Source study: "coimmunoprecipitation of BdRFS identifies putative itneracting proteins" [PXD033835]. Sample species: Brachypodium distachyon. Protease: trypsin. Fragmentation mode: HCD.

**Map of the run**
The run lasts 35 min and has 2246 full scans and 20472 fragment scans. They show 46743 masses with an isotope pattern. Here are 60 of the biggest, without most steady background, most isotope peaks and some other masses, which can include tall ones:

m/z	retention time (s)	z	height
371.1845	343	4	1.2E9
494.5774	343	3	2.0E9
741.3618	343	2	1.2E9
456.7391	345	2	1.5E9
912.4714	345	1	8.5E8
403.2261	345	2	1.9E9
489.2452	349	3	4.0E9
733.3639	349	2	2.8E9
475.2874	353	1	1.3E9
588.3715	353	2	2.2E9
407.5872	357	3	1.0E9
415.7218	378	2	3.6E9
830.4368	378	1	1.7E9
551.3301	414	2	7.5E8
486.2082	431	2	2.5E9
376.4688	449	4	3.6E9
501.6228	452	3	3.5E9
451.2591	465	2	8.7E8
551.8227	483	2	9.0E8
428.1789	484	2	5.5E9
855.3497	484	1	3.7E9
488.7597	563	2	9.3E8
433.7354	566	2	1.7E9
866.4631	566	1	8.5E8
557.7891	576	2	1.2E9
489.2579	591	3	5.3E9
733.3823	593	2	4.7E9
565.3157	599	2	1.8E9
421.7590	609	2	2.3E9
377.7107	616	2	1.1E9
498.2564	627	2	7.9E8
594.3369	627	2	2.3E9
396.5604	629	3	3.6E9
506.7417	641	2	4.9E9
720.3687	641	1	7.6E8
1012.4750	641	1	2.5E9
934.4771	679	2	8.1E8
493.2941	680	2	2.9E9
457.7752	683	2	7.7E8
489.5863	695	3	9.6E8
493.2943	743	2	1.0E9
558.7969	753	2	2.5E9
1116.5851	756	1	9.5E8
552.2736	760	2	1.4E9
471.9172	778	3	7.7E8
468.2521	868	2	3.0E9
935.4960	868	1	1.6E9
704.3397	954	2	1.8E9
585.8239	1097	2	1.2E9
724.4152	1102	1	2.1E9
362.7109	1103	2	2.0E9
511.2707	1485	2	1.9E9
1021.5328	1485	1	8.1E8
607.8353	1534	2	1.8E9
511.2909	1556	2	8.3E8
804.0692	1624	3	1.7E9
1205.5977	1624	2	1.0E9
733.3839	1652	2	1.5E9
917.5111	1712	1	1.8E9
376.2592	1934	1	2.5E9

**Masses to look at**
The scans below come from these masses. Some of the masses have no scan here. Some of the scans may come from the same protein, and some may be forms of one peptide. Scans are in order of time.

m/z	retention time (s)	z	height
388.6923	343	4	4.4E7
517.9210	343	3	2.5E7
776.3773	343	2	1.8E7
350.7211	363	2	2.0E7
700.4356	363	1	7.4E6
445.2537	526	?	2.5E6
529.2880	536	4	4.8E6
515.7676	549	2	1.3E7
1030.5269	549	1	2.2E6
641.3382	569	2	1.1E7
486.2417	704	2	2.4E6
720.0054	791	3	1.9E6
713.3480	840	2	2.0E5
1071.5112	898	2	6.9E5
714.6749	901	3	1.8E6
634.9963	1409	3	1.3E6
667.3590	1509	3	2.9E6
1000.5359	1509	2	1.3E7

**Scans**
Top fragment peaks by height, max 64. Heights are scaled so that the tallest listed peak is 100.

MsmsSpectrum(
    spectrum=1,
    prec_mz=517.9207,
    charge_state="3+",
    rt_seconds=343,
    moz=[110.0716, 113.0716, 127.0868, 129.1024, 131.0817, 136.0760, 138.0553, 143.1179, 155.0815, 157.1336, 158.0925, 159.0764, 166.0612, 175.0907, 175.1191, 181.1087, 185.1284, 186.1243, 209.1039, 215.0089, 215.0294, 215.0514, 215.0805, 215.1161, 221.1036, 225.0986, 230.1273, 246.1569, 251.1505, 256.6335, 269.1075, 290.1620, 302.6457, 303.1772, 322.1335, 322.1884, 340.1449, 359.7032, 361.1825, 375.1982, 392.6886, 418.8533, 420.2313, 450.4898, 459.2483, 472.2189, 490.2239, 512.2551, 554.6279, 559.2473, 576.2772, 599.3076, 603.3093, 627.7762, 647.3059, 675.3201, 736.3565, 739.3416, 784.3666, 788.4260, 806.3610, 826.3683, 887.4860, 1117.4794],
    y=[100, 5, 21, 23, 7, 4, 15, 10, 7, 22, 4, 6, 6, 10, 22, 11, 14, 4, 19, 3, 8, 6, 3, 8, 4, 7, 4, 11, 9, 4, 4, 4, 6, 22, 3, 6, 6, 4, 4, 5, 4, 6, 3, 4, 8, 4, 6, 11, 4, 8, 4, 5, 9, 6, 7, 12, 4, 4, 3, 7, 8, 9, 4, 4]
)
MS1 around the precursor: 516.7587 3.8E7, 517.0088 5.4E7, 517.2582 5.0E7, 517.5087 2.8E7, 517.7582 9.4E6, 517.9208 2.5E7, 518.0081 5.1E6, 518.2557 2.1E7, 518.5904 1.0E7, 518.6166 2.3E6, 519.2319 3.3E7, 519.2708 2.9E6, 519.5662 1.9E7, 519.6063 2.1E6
Ranked matches:
1. ALLHSSHMYHEAR - 99%
Protein: Dihydrolipoyl dehydrogenase (LOC100823154, I1HF32)
Fragment ions: 175.12 (y1), 246.16 (y2), 375.20 (y3), 512.26 (y4), 256.63 (y4++), 675.32 (y5), 806.36 (y6), 472.22 (y7++), 1117.48 (y9), 559.25 (y9++), 627.78 (y10++), 418.85 (y10+++), 185.13 (b2), 158.09 (y1-NH3), 157.13 (a2), 225.10 (internal HS), 251.15 (internal LH), 269.11 (internal HM), 110.07 (immonium H), 136.08 (immonium Y)

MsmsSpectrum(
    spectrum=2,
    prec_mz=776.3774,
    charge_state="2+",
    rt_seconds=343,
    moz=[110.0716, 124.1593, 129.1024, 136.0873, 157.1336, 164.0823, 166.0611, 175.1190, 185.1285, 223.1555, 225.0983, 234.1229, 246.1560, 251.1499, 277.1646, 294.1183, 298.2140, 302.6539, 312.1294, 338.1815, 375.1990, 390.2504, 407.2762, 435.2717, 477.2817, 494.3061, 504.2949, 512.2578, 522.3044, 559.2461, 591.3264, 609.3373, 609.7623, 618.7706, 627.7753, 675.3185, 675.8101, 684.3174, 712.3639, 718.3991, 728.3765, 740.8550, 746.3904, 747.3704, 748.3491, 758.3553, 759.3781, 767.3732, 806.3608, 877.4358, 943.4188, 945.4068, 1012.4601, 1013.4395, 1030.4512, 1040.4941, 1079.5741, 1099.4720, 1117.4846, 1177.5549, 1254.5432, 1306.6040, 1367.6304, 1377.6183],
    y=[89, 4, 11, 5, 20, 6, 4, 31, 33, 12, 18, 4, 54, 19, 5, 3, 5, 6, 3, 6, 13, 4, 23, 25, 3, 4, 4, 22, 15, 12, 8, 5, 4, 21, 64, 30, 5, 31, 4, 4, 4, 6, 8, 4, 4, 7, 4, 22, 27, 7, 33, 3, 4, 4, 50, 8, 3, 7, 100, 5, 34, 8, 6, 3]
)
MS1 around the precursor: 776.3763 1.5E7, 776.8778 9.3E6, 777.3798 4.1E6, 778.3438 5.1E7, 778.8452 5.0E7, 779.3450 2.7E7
The same neutral mass as scan 1, at another charge and at about the same time. Shared peaks include that scan's y2, y3, y4, y5, y6, y9, y9++ and y10++.
Ranked matches:
1. ALLHSSHMYHEAR - 99%
Protein: Dihydrolipoyl dehydrogenase (LOC100823154, I1HF32)
Fragment ions: 175.12 (y1), 246.16 (y2), 375.20 (y3), 512.26 (y4), 675.32 (y5), 806.36 (y6), 943.42 (y7), 1030.45 (y8), 1117.48 (y9), 559.25 (y9++), 1254.54 (y10), 627.78 (y10++), 1367.63 (y11), 684.32 (y11++), 740.86 (y12++), 185.13 (b2), 298.21 (b3), 435.27 (b4), 522.30 (b5), 609.34 (b6), 746.39 (b7), 877.44 (b8), 1040.49 (b9), 1177.55 (b10), 1306.60 (b11), 1099.47 (y9-H2O), 618.77 (y10-H2O++), 675.81 (y11-NH3++), 504.29 (b5-H2O), 591.33 (b6-H2O), 157.13 (a2), 407.28 (a4), 494.31 (a5), 718.40 (a7), 767.37 (prec-H2O++), 223.16 (internal LH-CO), 225.10 (internal HS), 251.15 (internal LH), 294.12 (internal HSS-H2O), 312.13 (internal HSS), 338.18 (internal LHS), 110.07 (immonium H)

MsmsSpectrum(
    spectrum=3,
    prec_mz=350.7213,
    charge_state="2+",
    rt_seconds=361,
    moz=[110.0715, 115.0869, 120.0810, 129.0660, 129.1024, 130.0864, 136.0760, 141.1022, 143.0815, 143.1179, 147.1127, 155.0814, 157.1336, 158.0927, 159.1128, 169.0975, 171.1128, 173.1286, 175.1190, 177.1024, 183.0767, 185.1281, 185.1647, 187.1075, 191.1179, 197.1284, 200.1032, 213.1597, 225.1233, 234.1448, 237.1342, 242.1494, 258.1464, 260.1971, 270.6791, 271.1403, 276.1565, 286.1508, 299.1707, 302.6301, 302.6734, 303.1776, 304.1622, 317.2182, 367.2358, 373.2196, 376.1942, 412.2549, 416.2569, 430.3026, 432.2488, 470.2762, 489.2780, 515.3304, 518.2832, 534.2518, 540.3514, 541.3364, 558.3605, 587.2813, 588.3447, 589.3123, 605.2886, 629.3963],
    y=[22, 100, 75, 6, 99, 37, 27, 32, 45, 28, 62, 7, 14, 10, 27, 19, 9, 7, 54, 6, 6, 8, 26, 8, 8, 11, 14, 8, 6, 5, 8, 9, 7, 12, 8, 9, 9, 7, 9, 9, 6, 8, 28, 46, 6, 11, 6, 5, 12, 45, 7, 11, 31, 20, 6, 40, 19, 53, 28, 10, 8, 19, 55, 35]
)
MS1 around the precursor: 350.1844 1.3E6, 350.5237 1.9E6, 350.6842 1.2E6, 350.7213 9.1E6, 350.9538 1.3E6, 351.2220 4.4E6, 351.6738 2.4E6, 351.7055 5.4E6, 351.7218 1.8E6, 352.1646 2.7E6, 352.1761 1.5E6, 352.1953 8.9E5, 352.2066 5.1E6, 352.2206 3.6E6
Ranked matches:
1. AAQLGLK - 95%
Protein: Dihydrolipoyl dehydrogenase (LOC100823154, I1HF32)
Fragment ions: 147.11 (y1), 260.20 (y2), 317.22 (y3), 430.30 (y4), 558.36 (y5), 629.40 (y6), 143.08 (b2), 271.14 (b3), 129.10 (y1-H2O), 130.09 (y1-NH3), 541.34 (y5-NH3), 115.09 (a2), 299.17 (internal QLG), 412.25 (internal QLGL)

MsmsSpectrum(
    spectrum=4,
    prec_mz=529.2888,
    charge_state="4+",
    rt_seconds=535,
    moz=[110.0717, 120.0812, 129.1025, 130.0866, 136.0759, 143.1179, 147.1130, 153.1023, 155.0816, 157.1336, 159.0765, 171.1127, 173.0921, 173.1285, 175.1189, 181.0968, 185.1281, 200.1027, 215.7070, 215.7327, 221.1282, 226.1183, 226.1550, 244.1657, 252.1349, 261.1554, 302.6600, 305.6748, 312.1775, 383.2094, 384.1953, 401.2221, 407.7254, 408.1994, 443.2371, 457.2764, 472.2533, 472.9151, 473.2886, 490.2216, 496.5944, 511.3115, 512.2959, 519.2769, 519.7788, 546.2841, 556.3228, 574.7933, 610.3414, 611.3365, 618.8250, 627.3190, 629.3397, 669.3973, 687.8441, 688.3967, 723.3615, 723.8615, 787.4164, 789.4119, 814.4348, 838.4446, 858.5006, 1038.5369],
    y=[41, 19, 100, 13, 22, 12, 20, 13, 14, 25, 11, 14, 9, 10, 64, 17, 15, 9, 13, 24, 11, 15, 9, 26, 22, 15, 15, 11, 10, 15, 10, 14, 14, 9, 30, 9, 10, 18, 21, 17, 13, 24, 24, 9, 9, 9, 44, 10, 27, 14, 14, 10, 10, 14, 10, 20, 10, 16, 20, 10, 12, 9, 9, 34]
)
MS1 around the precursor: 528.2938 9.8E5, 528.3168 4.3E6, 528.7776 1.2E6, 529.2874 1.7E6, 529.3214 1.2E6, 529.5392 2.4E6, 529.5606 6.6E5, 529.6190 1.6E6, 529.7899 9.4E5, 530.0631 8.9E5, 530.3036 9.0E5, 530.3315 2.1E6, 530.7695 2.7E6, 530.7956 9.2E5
Ranked matches:
1. RAQSLLAAGAHPTAAADSLHR - 90%
Protein: T-complex protein 1 subunit delta (LOC100840540, I1HZW0)
Fragment ions: 175.12 (y1), 312.18 (y2), 512.30 (y4), 627.32 (y5), 1038.54 (y10), 519.78 (y10++), 687.84 (y14++), 723.36 (y15++), 443.24 (b4), 556.32 (b5), 669.40 (b6), 629.34 (b13-NH3++), 200.10 (internal AAG), 110.07 (immonium H), 723.86 (y15++ isotope)

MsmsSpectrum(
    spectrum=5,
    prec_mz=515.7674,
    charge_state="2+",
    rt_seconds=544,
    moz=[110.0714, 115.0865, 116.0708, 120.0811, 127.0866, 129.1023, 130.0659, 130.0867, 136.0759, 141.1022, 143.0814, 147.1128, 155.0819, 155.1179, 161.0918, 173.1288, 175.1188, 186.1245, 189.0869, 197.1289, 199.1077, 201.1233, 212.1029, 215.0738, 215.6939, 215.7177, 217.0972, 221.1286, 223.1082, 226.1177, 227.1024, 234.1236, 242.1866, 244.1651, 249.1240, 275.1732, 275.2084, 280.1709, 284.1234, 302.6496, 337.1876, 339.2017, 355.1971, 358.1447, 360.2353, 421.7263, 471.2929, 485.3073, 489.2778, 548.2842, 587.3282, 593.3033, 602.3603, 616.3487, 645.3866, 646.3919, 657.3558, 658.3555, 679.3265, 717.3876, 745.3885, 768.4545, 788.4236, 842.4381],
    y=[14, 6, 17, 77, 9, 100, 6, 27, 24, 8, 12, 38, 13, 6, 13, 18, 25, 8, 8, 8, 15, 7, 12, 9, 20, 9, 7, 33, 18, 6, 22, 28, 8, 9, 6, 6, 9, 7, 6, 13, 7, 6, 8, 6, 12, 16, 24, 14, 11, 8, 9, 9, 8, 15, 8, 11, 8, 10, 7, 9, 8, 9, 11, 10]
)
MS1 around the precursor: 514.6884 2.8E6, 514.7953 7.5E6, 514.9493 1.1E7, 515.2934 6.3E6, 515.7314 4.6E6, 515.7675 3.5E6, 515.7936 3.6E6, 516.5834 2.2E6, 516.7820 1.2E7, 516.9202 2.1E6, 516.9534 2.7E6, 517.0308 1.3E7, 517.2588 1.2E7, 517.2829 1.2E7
Ranked matches:
1. STPEMPIQK - 95%
Protein: Beta-amylase (BRADI_1g25440v3, I1GTP8)
Fragment ions: 147.11 (y1), 275.17 (y2), 485.31 (y4), 616.35 (y5), 745.39 (y6), 842.44 (y7), 421.73 (y7++), 189.09 (b2), 129.10 (y1-H2O), 130.09 (y1-NH3), 161.09 (a2)
Looks chimeric with: KSVGDLGPADLEGKR (3+, m/z 514.62): 175.12 (y1), 360.24 (y3), 489.28 (y4), 602.36 (y5), 657.36 (b7), 717.39 (y6), 788.42 (y7)

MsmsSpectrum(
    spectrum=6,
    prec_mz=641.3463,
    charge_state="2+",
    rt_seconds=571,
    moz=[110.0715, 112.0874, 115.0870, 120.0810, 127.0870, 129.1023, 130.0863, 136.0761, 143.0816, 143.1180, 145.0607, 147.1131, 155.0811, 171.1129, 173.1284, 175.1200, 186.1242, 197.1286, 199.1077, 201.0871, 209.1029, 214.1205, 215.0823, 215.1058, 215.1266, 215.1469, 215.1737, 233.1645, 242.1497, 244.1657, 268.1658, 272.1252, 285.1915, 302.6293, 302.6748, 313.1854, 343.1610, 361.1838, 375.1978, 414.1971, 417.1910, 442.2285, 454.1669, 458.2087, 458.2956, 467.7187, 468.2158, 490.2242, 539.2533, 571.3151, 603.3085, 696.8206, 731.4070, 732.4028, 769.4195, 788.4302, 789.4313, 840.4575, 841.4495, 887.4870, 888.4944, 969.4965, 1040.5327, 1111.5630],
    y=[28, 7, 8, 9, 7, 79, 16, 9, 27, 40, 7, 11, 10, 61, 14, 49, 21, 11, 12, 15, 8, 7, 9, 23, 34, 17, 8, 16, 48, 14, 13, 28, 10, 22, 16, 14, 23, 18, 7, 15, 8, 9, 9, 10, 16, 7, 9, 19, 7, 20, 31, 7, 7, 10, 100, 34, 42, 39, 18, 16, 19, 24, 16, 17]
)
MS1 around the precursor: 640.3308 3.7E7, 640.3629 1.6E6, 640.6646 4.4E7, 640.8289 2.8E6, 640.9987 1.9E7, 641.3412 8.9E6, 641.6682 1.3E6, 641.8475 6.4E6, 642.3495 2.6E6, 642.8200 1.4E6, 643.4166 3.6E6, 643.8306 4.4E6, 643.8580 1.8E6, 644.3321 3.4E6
Ranked matches:
1. AVAAEAPTPVAER - 99%
Protein: Tryptophan synthase (LOC100828003, I1I0S0)
Fragment ions: 175.12 (y1), 375.20 (y3), 571.32 (y5), 769.42 (y7), 840.46 (y8), 969.50 (y9), 1040.53 (y10), 1111.56 (y11), 171.11 (b2), 242.15 (b3), 313.19 (b4), 442.23 (b5), 143.12 (a2), 285.19 (a4), 268.17 (internal PVA), 272.13 (internal AAE), 343.16 (internal AAEA), 112.09 (immonium R-NH3)

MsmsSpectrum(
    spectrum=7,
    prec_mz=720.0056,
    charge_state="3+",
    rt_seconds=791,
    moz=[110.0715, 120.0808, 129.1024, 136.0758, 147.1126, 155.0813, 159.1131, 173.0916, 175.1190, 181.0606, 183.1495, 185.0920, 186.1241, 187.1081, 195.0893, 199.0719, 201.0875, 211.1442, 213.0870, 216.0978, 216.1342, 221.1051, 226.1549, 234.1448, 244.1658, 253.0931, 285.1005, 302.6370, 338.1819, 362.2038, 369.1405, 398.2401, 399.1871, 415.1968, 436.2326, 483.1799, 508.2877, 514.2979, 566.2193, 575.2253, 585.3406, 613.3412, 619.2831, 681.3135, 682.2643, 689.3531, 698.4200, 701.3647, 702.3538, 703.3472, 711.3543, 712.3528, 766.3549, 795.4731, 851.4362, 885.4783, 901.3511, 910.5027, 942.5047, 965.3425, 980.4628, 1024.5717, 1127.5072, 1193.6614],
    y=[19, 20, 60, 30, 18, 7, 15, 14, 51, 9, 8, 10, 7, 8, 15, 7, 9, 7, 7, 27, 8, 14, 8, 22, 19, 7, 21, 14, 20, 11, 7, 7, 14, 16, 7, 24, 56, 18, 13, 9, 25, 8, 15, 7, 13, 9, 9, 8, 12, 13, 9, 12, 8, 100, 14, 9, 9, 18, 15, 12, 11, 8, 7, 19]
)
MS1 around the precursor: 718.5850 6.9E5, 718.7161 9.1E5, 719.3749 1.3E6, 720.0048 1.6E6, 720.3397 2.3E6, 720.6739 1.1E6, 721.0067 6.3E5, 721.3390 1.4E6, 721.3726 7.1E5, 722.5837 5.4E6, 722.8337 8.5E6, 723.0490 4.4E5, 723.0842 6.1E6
Ranked matches:
1. M(ox)HANQDHDPSVDPIAPLER - 99%
Protein: Beta-amylase (BRADI_1g25440v3, I1GTP8)
Fragment ions: 175.12 (y1), 514.30 (y4), 585.34 (y5), 698.42 (y6), 795.47 (y7), 398.24 (y7++), 910.50 (y8), 1193.66 (y11), 285.10 (b2), 965.34 (b8), 483.18 (b8++), 575.23 (b10++), 682.26 (b12++), 221.11 (b2-CH4SO), 901.35 (b8-CH4SO), 566.22 (b10-H2O++), 399.19 (internal DPSV), 110.07 (immonium H)

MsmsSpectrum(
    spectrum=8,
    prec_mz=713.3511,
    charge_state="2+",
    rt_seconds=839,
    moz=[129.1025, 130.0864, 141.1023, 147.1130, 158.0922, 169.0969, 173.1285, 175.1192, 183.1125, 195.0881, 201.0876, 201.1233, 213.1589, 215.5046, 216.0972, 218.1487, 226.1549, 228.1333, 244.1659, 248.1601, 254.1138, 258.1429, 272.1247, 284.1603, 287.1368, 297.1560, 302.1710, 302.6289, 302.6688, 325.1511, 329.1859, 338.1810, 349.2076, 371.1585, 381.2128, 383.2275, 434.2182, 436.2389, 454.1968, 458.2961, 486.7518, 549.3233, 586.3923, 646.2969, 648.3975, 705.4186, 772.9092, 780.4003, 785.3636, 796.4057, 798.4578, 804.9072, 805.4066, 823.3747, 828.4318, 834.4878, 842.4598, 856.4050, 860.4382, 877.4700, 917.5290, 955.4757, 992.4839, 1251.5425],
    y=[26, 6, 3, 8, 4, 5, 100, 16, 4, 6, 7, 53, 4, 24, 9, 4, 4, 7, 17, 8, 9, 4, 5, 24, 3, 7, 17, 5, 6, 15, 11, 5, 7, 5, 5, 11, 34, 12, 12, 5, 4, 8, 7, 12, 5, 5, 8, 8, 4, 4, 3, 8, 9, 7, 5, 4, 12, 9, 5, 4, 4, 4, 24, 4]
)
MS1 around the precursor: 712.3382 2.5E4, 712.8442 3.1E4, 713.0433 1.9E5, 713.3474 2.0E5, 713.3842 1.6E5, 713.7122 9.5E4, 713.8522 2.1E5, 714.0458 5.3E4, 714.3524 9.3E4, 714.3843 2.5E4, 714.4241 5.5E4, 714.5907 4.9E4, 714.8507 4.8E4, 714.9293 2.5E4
Ranked matches:
1. VN(-nh3)GAEVARPDAMGR - 70%
2. another sequence or form - 30%
Protein: Tryptophan synthase (LOC100828003, I1I0S0), if the peptide is right
Fragment ions: 175.12 (y1), 434.22 (y4), 646.30 (y6), 486.75 (y9++), 254.11 (b3), 325.15 (b4), 454.20 (b5), 780.40 (b8), 992.48 (b10), 158.09 (y1-NH3), 856.41 (y8-NH3), 955.48 (y9-NH3), 169.10 (a2), 297.16 (a4)

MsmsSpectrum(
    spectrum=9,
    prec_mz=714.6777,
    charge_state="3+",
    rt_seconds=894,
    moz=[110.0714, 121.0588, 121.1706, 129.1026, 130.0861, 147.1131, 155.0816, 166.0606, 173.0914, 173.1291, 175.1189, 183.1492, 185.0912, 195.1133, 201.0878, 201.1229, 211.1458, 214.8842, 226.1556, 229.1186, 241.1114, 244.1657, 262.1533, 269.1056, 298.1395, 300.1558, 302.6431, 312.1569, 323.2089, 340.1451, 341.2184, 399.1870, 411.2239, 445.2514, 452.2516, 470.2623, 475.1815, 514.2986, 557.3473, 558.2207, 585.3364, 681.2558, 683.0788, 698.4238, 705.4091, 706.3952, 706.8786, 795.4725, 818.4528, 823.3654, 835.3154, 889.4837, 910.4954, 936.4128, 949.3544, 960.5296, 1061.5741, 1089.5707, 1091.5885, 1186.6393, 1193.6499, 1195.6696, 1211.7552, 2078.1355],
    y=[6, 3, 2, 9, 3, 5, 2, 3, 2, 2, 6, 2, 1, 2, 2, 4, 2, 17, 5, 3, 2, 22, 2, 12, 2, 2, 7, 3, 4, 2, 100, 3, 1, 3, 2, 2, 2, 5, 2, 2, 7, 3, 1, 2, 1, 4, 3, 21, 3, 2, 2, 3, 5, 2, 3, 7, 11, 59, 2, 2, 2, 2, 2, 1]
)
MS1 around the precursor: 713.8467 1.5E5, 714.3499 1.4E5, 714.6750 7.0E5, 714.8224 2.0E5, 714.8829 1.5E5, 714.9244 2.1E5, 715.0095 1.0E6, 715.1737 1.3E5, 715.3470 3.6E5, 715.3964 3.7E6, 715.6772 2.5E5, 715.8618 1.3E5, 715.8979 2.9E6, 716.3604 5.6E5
Relative to scan 7, the neutral mass is about 15.98 Da lighter. The peaks in common include that scan's y1, y4, y5, y6, y7, y8 and y11. Moved by the same mass, divided by the ion's charge: that scan's b8 to 949.35, b8++ to 475.18.
Ranked matches:
1. MHANQDHDPSVDPIAPLER - 99%
Protein: Beta-amylase (BRADI_1g25440v3, I1GTP8)
Fragment ions: 175.12 (y1), 514.30 (y4), 585.34 (y5), 698.42 (y6), 795.47 (y7), 910.50 (y8), 1193.65 (y11), 269.11 (b2), 340.15 (b3), 949.35 (b8), 475.18 (b8++), 558.22 (b10-H2O++), 241.11 (a2), 110.07 (immonium H)

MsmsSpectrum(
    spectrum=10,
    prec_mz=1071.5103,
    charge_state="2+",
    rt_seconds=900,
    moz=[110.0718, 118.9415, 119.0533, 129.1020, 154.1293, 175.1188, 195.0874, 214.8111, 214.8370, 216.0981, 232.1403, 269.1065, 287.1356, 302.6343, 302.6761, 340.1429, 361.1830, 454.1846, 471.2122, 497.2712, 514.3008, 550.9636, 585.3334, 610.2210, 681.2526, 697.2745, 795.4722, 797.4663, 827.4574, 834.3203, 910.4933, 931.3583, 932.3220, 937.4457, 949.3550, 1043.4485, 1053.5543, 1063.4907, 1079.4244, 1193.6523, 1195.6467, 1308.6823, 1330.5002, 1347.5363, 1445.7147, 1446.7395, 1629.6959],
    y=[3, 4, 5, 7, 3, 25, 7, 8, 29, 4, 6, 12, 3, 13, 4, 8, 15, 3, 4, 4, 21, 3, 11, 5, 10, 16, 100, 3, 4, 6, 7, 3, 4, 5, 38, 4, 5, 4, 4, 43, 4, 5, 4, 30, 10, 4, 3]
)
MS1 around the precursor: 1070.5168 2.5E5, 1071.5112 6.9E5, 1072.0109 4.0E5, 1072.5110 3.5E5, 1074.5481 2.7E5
The same neutral mass as scan 9, at another charge and at about the same time. The peaks in common include scan 9's b3, b8, y1, y4, y5, y7, y8 and y11.
Ranked matches:
1. MHANQDHDPSVDPIAPLER - 99%
Protein: Beta-amylase (BRADI_1g25440v3, I1GTP8)
Fragment ions: 175.12 (y1), 514.30 (y4), 585.33 (y5), 795.47 (y7), 910.49 (y8), 1193.65 (y11), 1308.68 (y12), 1445.71 (y13), 937.45 (y17++), 269.11 (b2), 340.14 (b3), 454.18 (b4), 697.27 (b6), 834.32 (b7), 949.36 (b8), 1347.54 (b12), 287.14 (y2-NH3), 497.27 (y4-NH3), 931.36 (b8-H2O), 932.32 (b8-NH3), 1330.50 (b12-NH3), 110.07 (immonium H)

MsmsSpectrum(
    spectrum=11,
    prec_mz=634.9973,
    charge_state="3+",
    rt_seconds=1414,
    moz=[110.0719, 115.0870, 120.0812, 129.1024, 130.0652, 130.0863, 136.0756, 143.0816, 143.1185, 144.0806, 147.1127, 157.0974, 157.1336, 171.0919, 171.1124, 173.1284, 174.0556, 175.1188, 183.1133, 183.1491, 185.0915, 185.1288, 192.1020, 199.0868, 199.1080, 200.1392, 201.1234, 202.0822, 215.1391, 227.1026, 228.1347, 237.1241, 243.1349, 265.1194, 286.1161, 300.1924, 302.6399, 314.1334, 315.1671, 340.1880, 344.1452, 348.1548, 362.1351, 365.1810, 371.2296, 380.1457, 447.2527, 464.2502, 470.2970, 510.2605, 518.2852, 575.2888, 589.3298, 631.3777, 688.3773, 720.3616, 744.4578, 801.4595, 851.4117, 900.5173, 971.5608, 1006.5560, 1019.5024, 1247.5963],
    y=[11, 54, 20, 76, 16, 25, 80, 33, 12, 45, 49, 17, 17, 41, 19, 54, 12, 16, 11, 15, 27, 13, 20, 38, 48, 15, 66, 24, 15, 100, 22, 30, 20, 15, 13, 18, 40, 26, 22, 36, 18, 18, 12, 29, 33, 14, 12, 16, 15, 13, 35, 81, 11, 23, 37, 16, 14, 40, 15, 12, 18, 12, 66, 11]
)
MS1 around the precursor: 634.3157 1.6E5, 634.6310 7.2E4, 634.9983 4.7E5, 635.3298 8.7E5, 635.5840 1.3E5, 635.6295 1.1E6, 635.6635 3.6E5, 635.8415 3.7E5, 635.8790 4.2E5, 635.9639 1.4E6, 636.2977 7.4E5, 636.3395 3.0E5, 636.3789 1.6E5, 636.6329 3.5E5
Ranked matches:
1. ISNLEVDLPAMMAQKDK - 99%
Protein: Dihydrolipoyl dehydrogenase (LOC100823154, I1HF32)
Fragment ions: 147.11 (y1), 518.29 (y4), 589.33 (y5), 720.36 (y6), 851.41 (y7), 1019.50 (y9), 510.26 (y9++), 1247.60 (y11), 201.12 (b2), 315.17 (b3), 129.10 (y1-H2O), 130.09 (y1-NH3), 183.11 (b2-H2O), 173.13 (a2), 344.15 (internal EVD)

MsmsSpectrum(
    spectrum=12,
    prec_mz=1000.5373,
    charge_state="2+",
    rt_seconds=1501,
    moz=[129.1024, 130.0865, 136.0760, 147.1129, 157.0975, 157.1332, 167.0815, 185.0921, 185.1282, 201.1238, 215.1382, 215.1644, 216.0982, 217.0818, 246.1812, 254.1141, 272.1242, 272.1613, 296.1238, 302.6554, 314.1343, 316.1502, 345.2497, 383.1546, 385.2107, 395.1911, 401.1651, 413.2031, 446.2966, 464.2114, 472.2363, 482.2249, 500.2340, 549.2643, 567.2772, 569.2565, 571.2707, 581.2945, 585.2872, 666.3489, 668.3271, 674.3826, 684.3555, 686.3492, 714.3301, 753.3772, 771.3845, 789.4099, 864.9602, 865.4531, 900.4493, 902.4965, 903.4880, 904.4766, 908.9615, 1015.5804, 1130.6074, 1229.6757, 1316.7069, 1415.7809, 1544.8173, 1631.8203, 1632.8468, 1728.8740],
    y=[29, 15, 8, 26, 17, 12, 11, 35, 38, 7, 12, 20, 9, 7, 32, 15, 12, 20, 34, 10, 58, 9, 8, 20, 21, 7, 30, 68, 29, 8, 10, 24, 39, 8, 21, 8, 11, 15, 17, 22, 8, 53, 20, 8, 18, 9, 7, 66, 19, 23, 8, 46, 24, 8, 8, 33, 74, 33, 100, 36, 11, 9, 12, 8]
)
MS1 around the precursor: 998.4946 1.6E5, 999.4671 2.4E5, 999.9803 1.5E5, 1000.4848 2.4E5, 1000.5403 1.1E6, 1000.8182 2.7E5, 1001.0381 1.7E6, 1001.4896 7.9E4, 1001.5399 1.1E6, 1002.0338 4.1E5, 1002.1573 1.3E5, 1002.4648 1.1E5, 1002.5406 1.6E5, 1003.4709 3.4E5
Ranked matches:
1. LASPSEVSVDLIDGGNTVVK - 99%
Protein: Dihydrolipoyl dehydrogenase (LOC100823154, I1HF32)
Fragment ions: 147.11 (y1), 246.18 (y2), 345.25 (y3), 446.30 (y4), 674.38 (y7), 789.41 (y8), 902.50 (y9), 1015.58 (y10), 1130.61 (y11), 1229.68 (y12), 1316.71 (y13), 1415.78 (y14), 1544.82 (y15), 864.96 (y17++), 185.13 (b2), 272.16 (b3), 585.29 (b6), 684.36 (b7), 771.38 (b8), 129.10 (y1-H2O), 130.09 (y1-NH3), 567.28 (b6-H2O), 666.35 (b7-H2O), 753.38 (b8-H2O), 157.13 (a2), 157.10 (internal SP-CO), 167.08 (internal SP-H2O), 185.09 (internal SP), 201.12 (internal TV), 216.10 (internal NT), 217.08 (internal SE), 254.11 (internal SPS-H2O), 272.12 (internal SPS), 296.12 (internal PSE-H2O), 314.13 (internal PSE), 316.15 (internal SEV), 401.17 (internal SPSE), 413.20 (internal PSEV), 500.23 (internal PSEVS)

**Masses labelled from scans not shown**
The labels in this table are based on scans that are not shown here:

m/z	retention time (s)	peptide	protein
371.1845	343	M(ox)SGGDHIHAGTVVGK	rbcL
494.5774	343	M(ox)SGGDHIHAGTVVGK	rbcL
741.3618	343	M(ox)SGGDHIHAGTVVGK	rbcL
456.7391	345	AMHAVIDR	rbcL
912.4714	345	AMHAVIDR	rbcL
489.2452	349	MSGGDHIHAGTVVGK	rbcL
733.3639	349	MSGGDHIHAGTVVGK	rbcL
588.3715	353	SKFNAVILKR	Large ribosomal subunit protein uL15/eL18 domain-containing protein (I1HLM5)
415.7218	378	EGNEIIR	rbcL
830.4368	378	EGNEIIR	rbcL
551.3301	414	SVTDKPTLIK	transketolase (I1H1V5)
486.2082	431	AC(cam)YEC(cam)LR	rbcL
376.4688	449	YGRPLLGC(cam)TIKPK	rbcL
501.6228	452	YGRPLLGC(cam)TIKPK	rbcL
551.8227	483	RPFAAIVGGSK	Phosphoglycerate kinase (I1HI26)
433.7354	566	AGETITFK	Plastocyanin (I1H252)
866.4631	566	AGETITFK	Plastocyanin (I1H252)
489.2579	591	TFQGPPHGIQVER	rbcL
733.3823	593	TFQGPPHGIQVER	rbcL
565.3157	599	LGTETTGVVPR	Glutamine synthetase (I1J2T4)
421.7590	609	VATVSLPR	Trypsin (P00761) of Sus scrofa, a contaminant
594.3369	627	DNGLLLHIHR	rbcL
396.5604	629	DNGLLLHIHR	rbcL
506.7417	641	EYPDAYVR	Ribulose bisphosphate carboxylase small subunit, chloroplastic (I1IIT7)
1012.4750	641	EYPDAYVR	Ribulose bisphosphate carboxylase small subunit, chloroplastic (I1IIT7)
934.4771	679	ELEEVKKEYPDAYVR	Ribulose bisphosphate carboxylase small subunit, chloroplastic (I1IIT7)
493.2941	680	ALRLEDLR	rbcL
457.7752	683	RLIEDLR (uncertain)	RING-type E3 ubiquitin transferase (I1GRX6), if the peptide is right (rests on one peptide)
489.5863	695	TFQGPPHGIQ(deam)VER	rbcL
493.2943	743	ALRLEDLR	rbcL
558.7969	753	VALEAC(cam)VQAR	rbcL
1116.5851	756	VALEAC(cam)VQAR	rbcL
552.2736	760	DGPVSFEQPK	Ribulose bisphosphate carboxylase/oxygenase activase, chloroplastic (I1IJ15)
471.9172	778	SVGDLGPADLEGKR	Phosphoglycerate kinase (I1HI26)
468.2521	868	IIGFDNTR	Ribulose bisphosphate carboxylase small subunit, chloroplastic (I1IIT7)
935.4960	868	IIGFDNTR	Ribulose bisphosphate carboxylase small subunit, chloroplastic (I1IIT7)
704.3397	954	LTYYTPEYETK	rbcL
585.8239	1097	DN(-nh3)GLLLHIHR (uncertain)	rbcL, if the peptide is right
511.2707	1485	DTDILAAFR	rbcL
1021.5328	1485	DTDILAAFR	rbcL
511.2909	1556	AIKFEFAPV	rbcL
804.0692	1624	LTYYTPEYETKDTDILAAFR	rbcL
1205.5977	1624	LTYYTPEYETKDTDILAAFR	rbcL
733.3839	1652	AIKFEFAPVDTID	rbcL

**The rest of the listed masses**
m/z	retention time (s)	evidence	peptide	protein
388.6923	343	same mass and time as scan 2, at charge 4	ALLHSSHMYHEAR	Dihydrolipoyl dehydrogenase (I1HF32)
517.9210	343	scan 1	ALLHSSHMYHEAR	Dihydrolipoyl dehydrogenase (I1HF32)
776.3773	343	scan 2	ALLHSSHMYHEAR	Dihydrolipoyl dehydrogenase (I1HF32)
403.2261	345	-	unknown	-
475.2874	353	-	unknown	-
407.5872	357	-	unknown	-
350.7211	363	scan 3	AAQLGLK	Dihydrolipoyl dehydrogenase (I1HF32)
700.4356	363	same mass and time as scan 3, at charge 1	AAQLGLK	Dihydrolipoyl dehydrogenase (I1HF32)
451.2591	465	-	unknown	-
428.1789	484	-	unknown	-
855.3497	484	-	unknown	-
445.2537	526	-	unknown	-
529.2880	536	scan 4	RAQSLLAAGAHPTAAADSLHR	T-complex protein 1 subunit delta (I1HZW0)
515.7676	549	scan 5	STPEMPIQK	Beta-amylase (I1GTP8)
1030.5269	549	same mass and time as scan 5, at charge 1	STPEMPIQK	Beta-amylase (I1GTP8)
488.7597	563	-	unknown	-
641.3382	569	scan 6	AVAAEAPTPVAER	Tryptophan synthase (I1I0S0)
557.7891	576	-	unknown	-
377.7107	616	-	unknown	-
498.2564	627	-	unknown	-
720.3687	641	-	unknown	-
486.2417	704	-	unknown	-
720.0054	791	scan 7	M(ox)HANQDHDPSVDPIAPLER	Beta-amylase (I1GTP8)
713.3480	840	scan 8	VN(-nh3)GAEVARPDAMGR (uncertain)	Tryptophan synthase (I1I0S0), if the peptide is right
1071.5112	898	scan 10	MHANQDHDPSVDPIAPLER	Beta-amylase (I1GTP8)
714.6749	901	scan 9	MHANQDHDPSVDPIAPLER	Beta-amylase (I1GTP8)
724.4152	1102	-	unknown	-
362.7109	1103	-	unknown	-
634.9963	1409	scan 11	ISNLEVDLPAMMAQKDK	Dihydrolipoyl dehydrogenase (I1HF32)
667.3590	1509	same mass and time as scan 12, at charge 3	LASPSEVSVDLIDGGNTVVK	Dihydrolipoyl dehydrogenase (I1HF32)
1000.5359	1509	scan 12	LASPSEVSVDLIDGGNTVVK	Dihydrolipoyl dehydrogenase (I1HF32)
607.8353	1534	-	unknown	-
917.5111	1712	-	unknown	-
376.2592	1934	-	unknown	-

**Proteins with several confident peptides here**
- Scans 1, 2, 3, 11 and 12: 4 peptides of Dihydrolipoyl dehydrogenase (LOC100823154, I1HF32). These scans cover residues 58-64, 88-100, 110-126 and 153-172 of its 503 residues.
- Scans 5, 7, 9 and 10: 2 peptides of Beta-amylase (BRADI_1g25440v3, I1GTP8). These scans cover residues 439-466 of its 488 residues.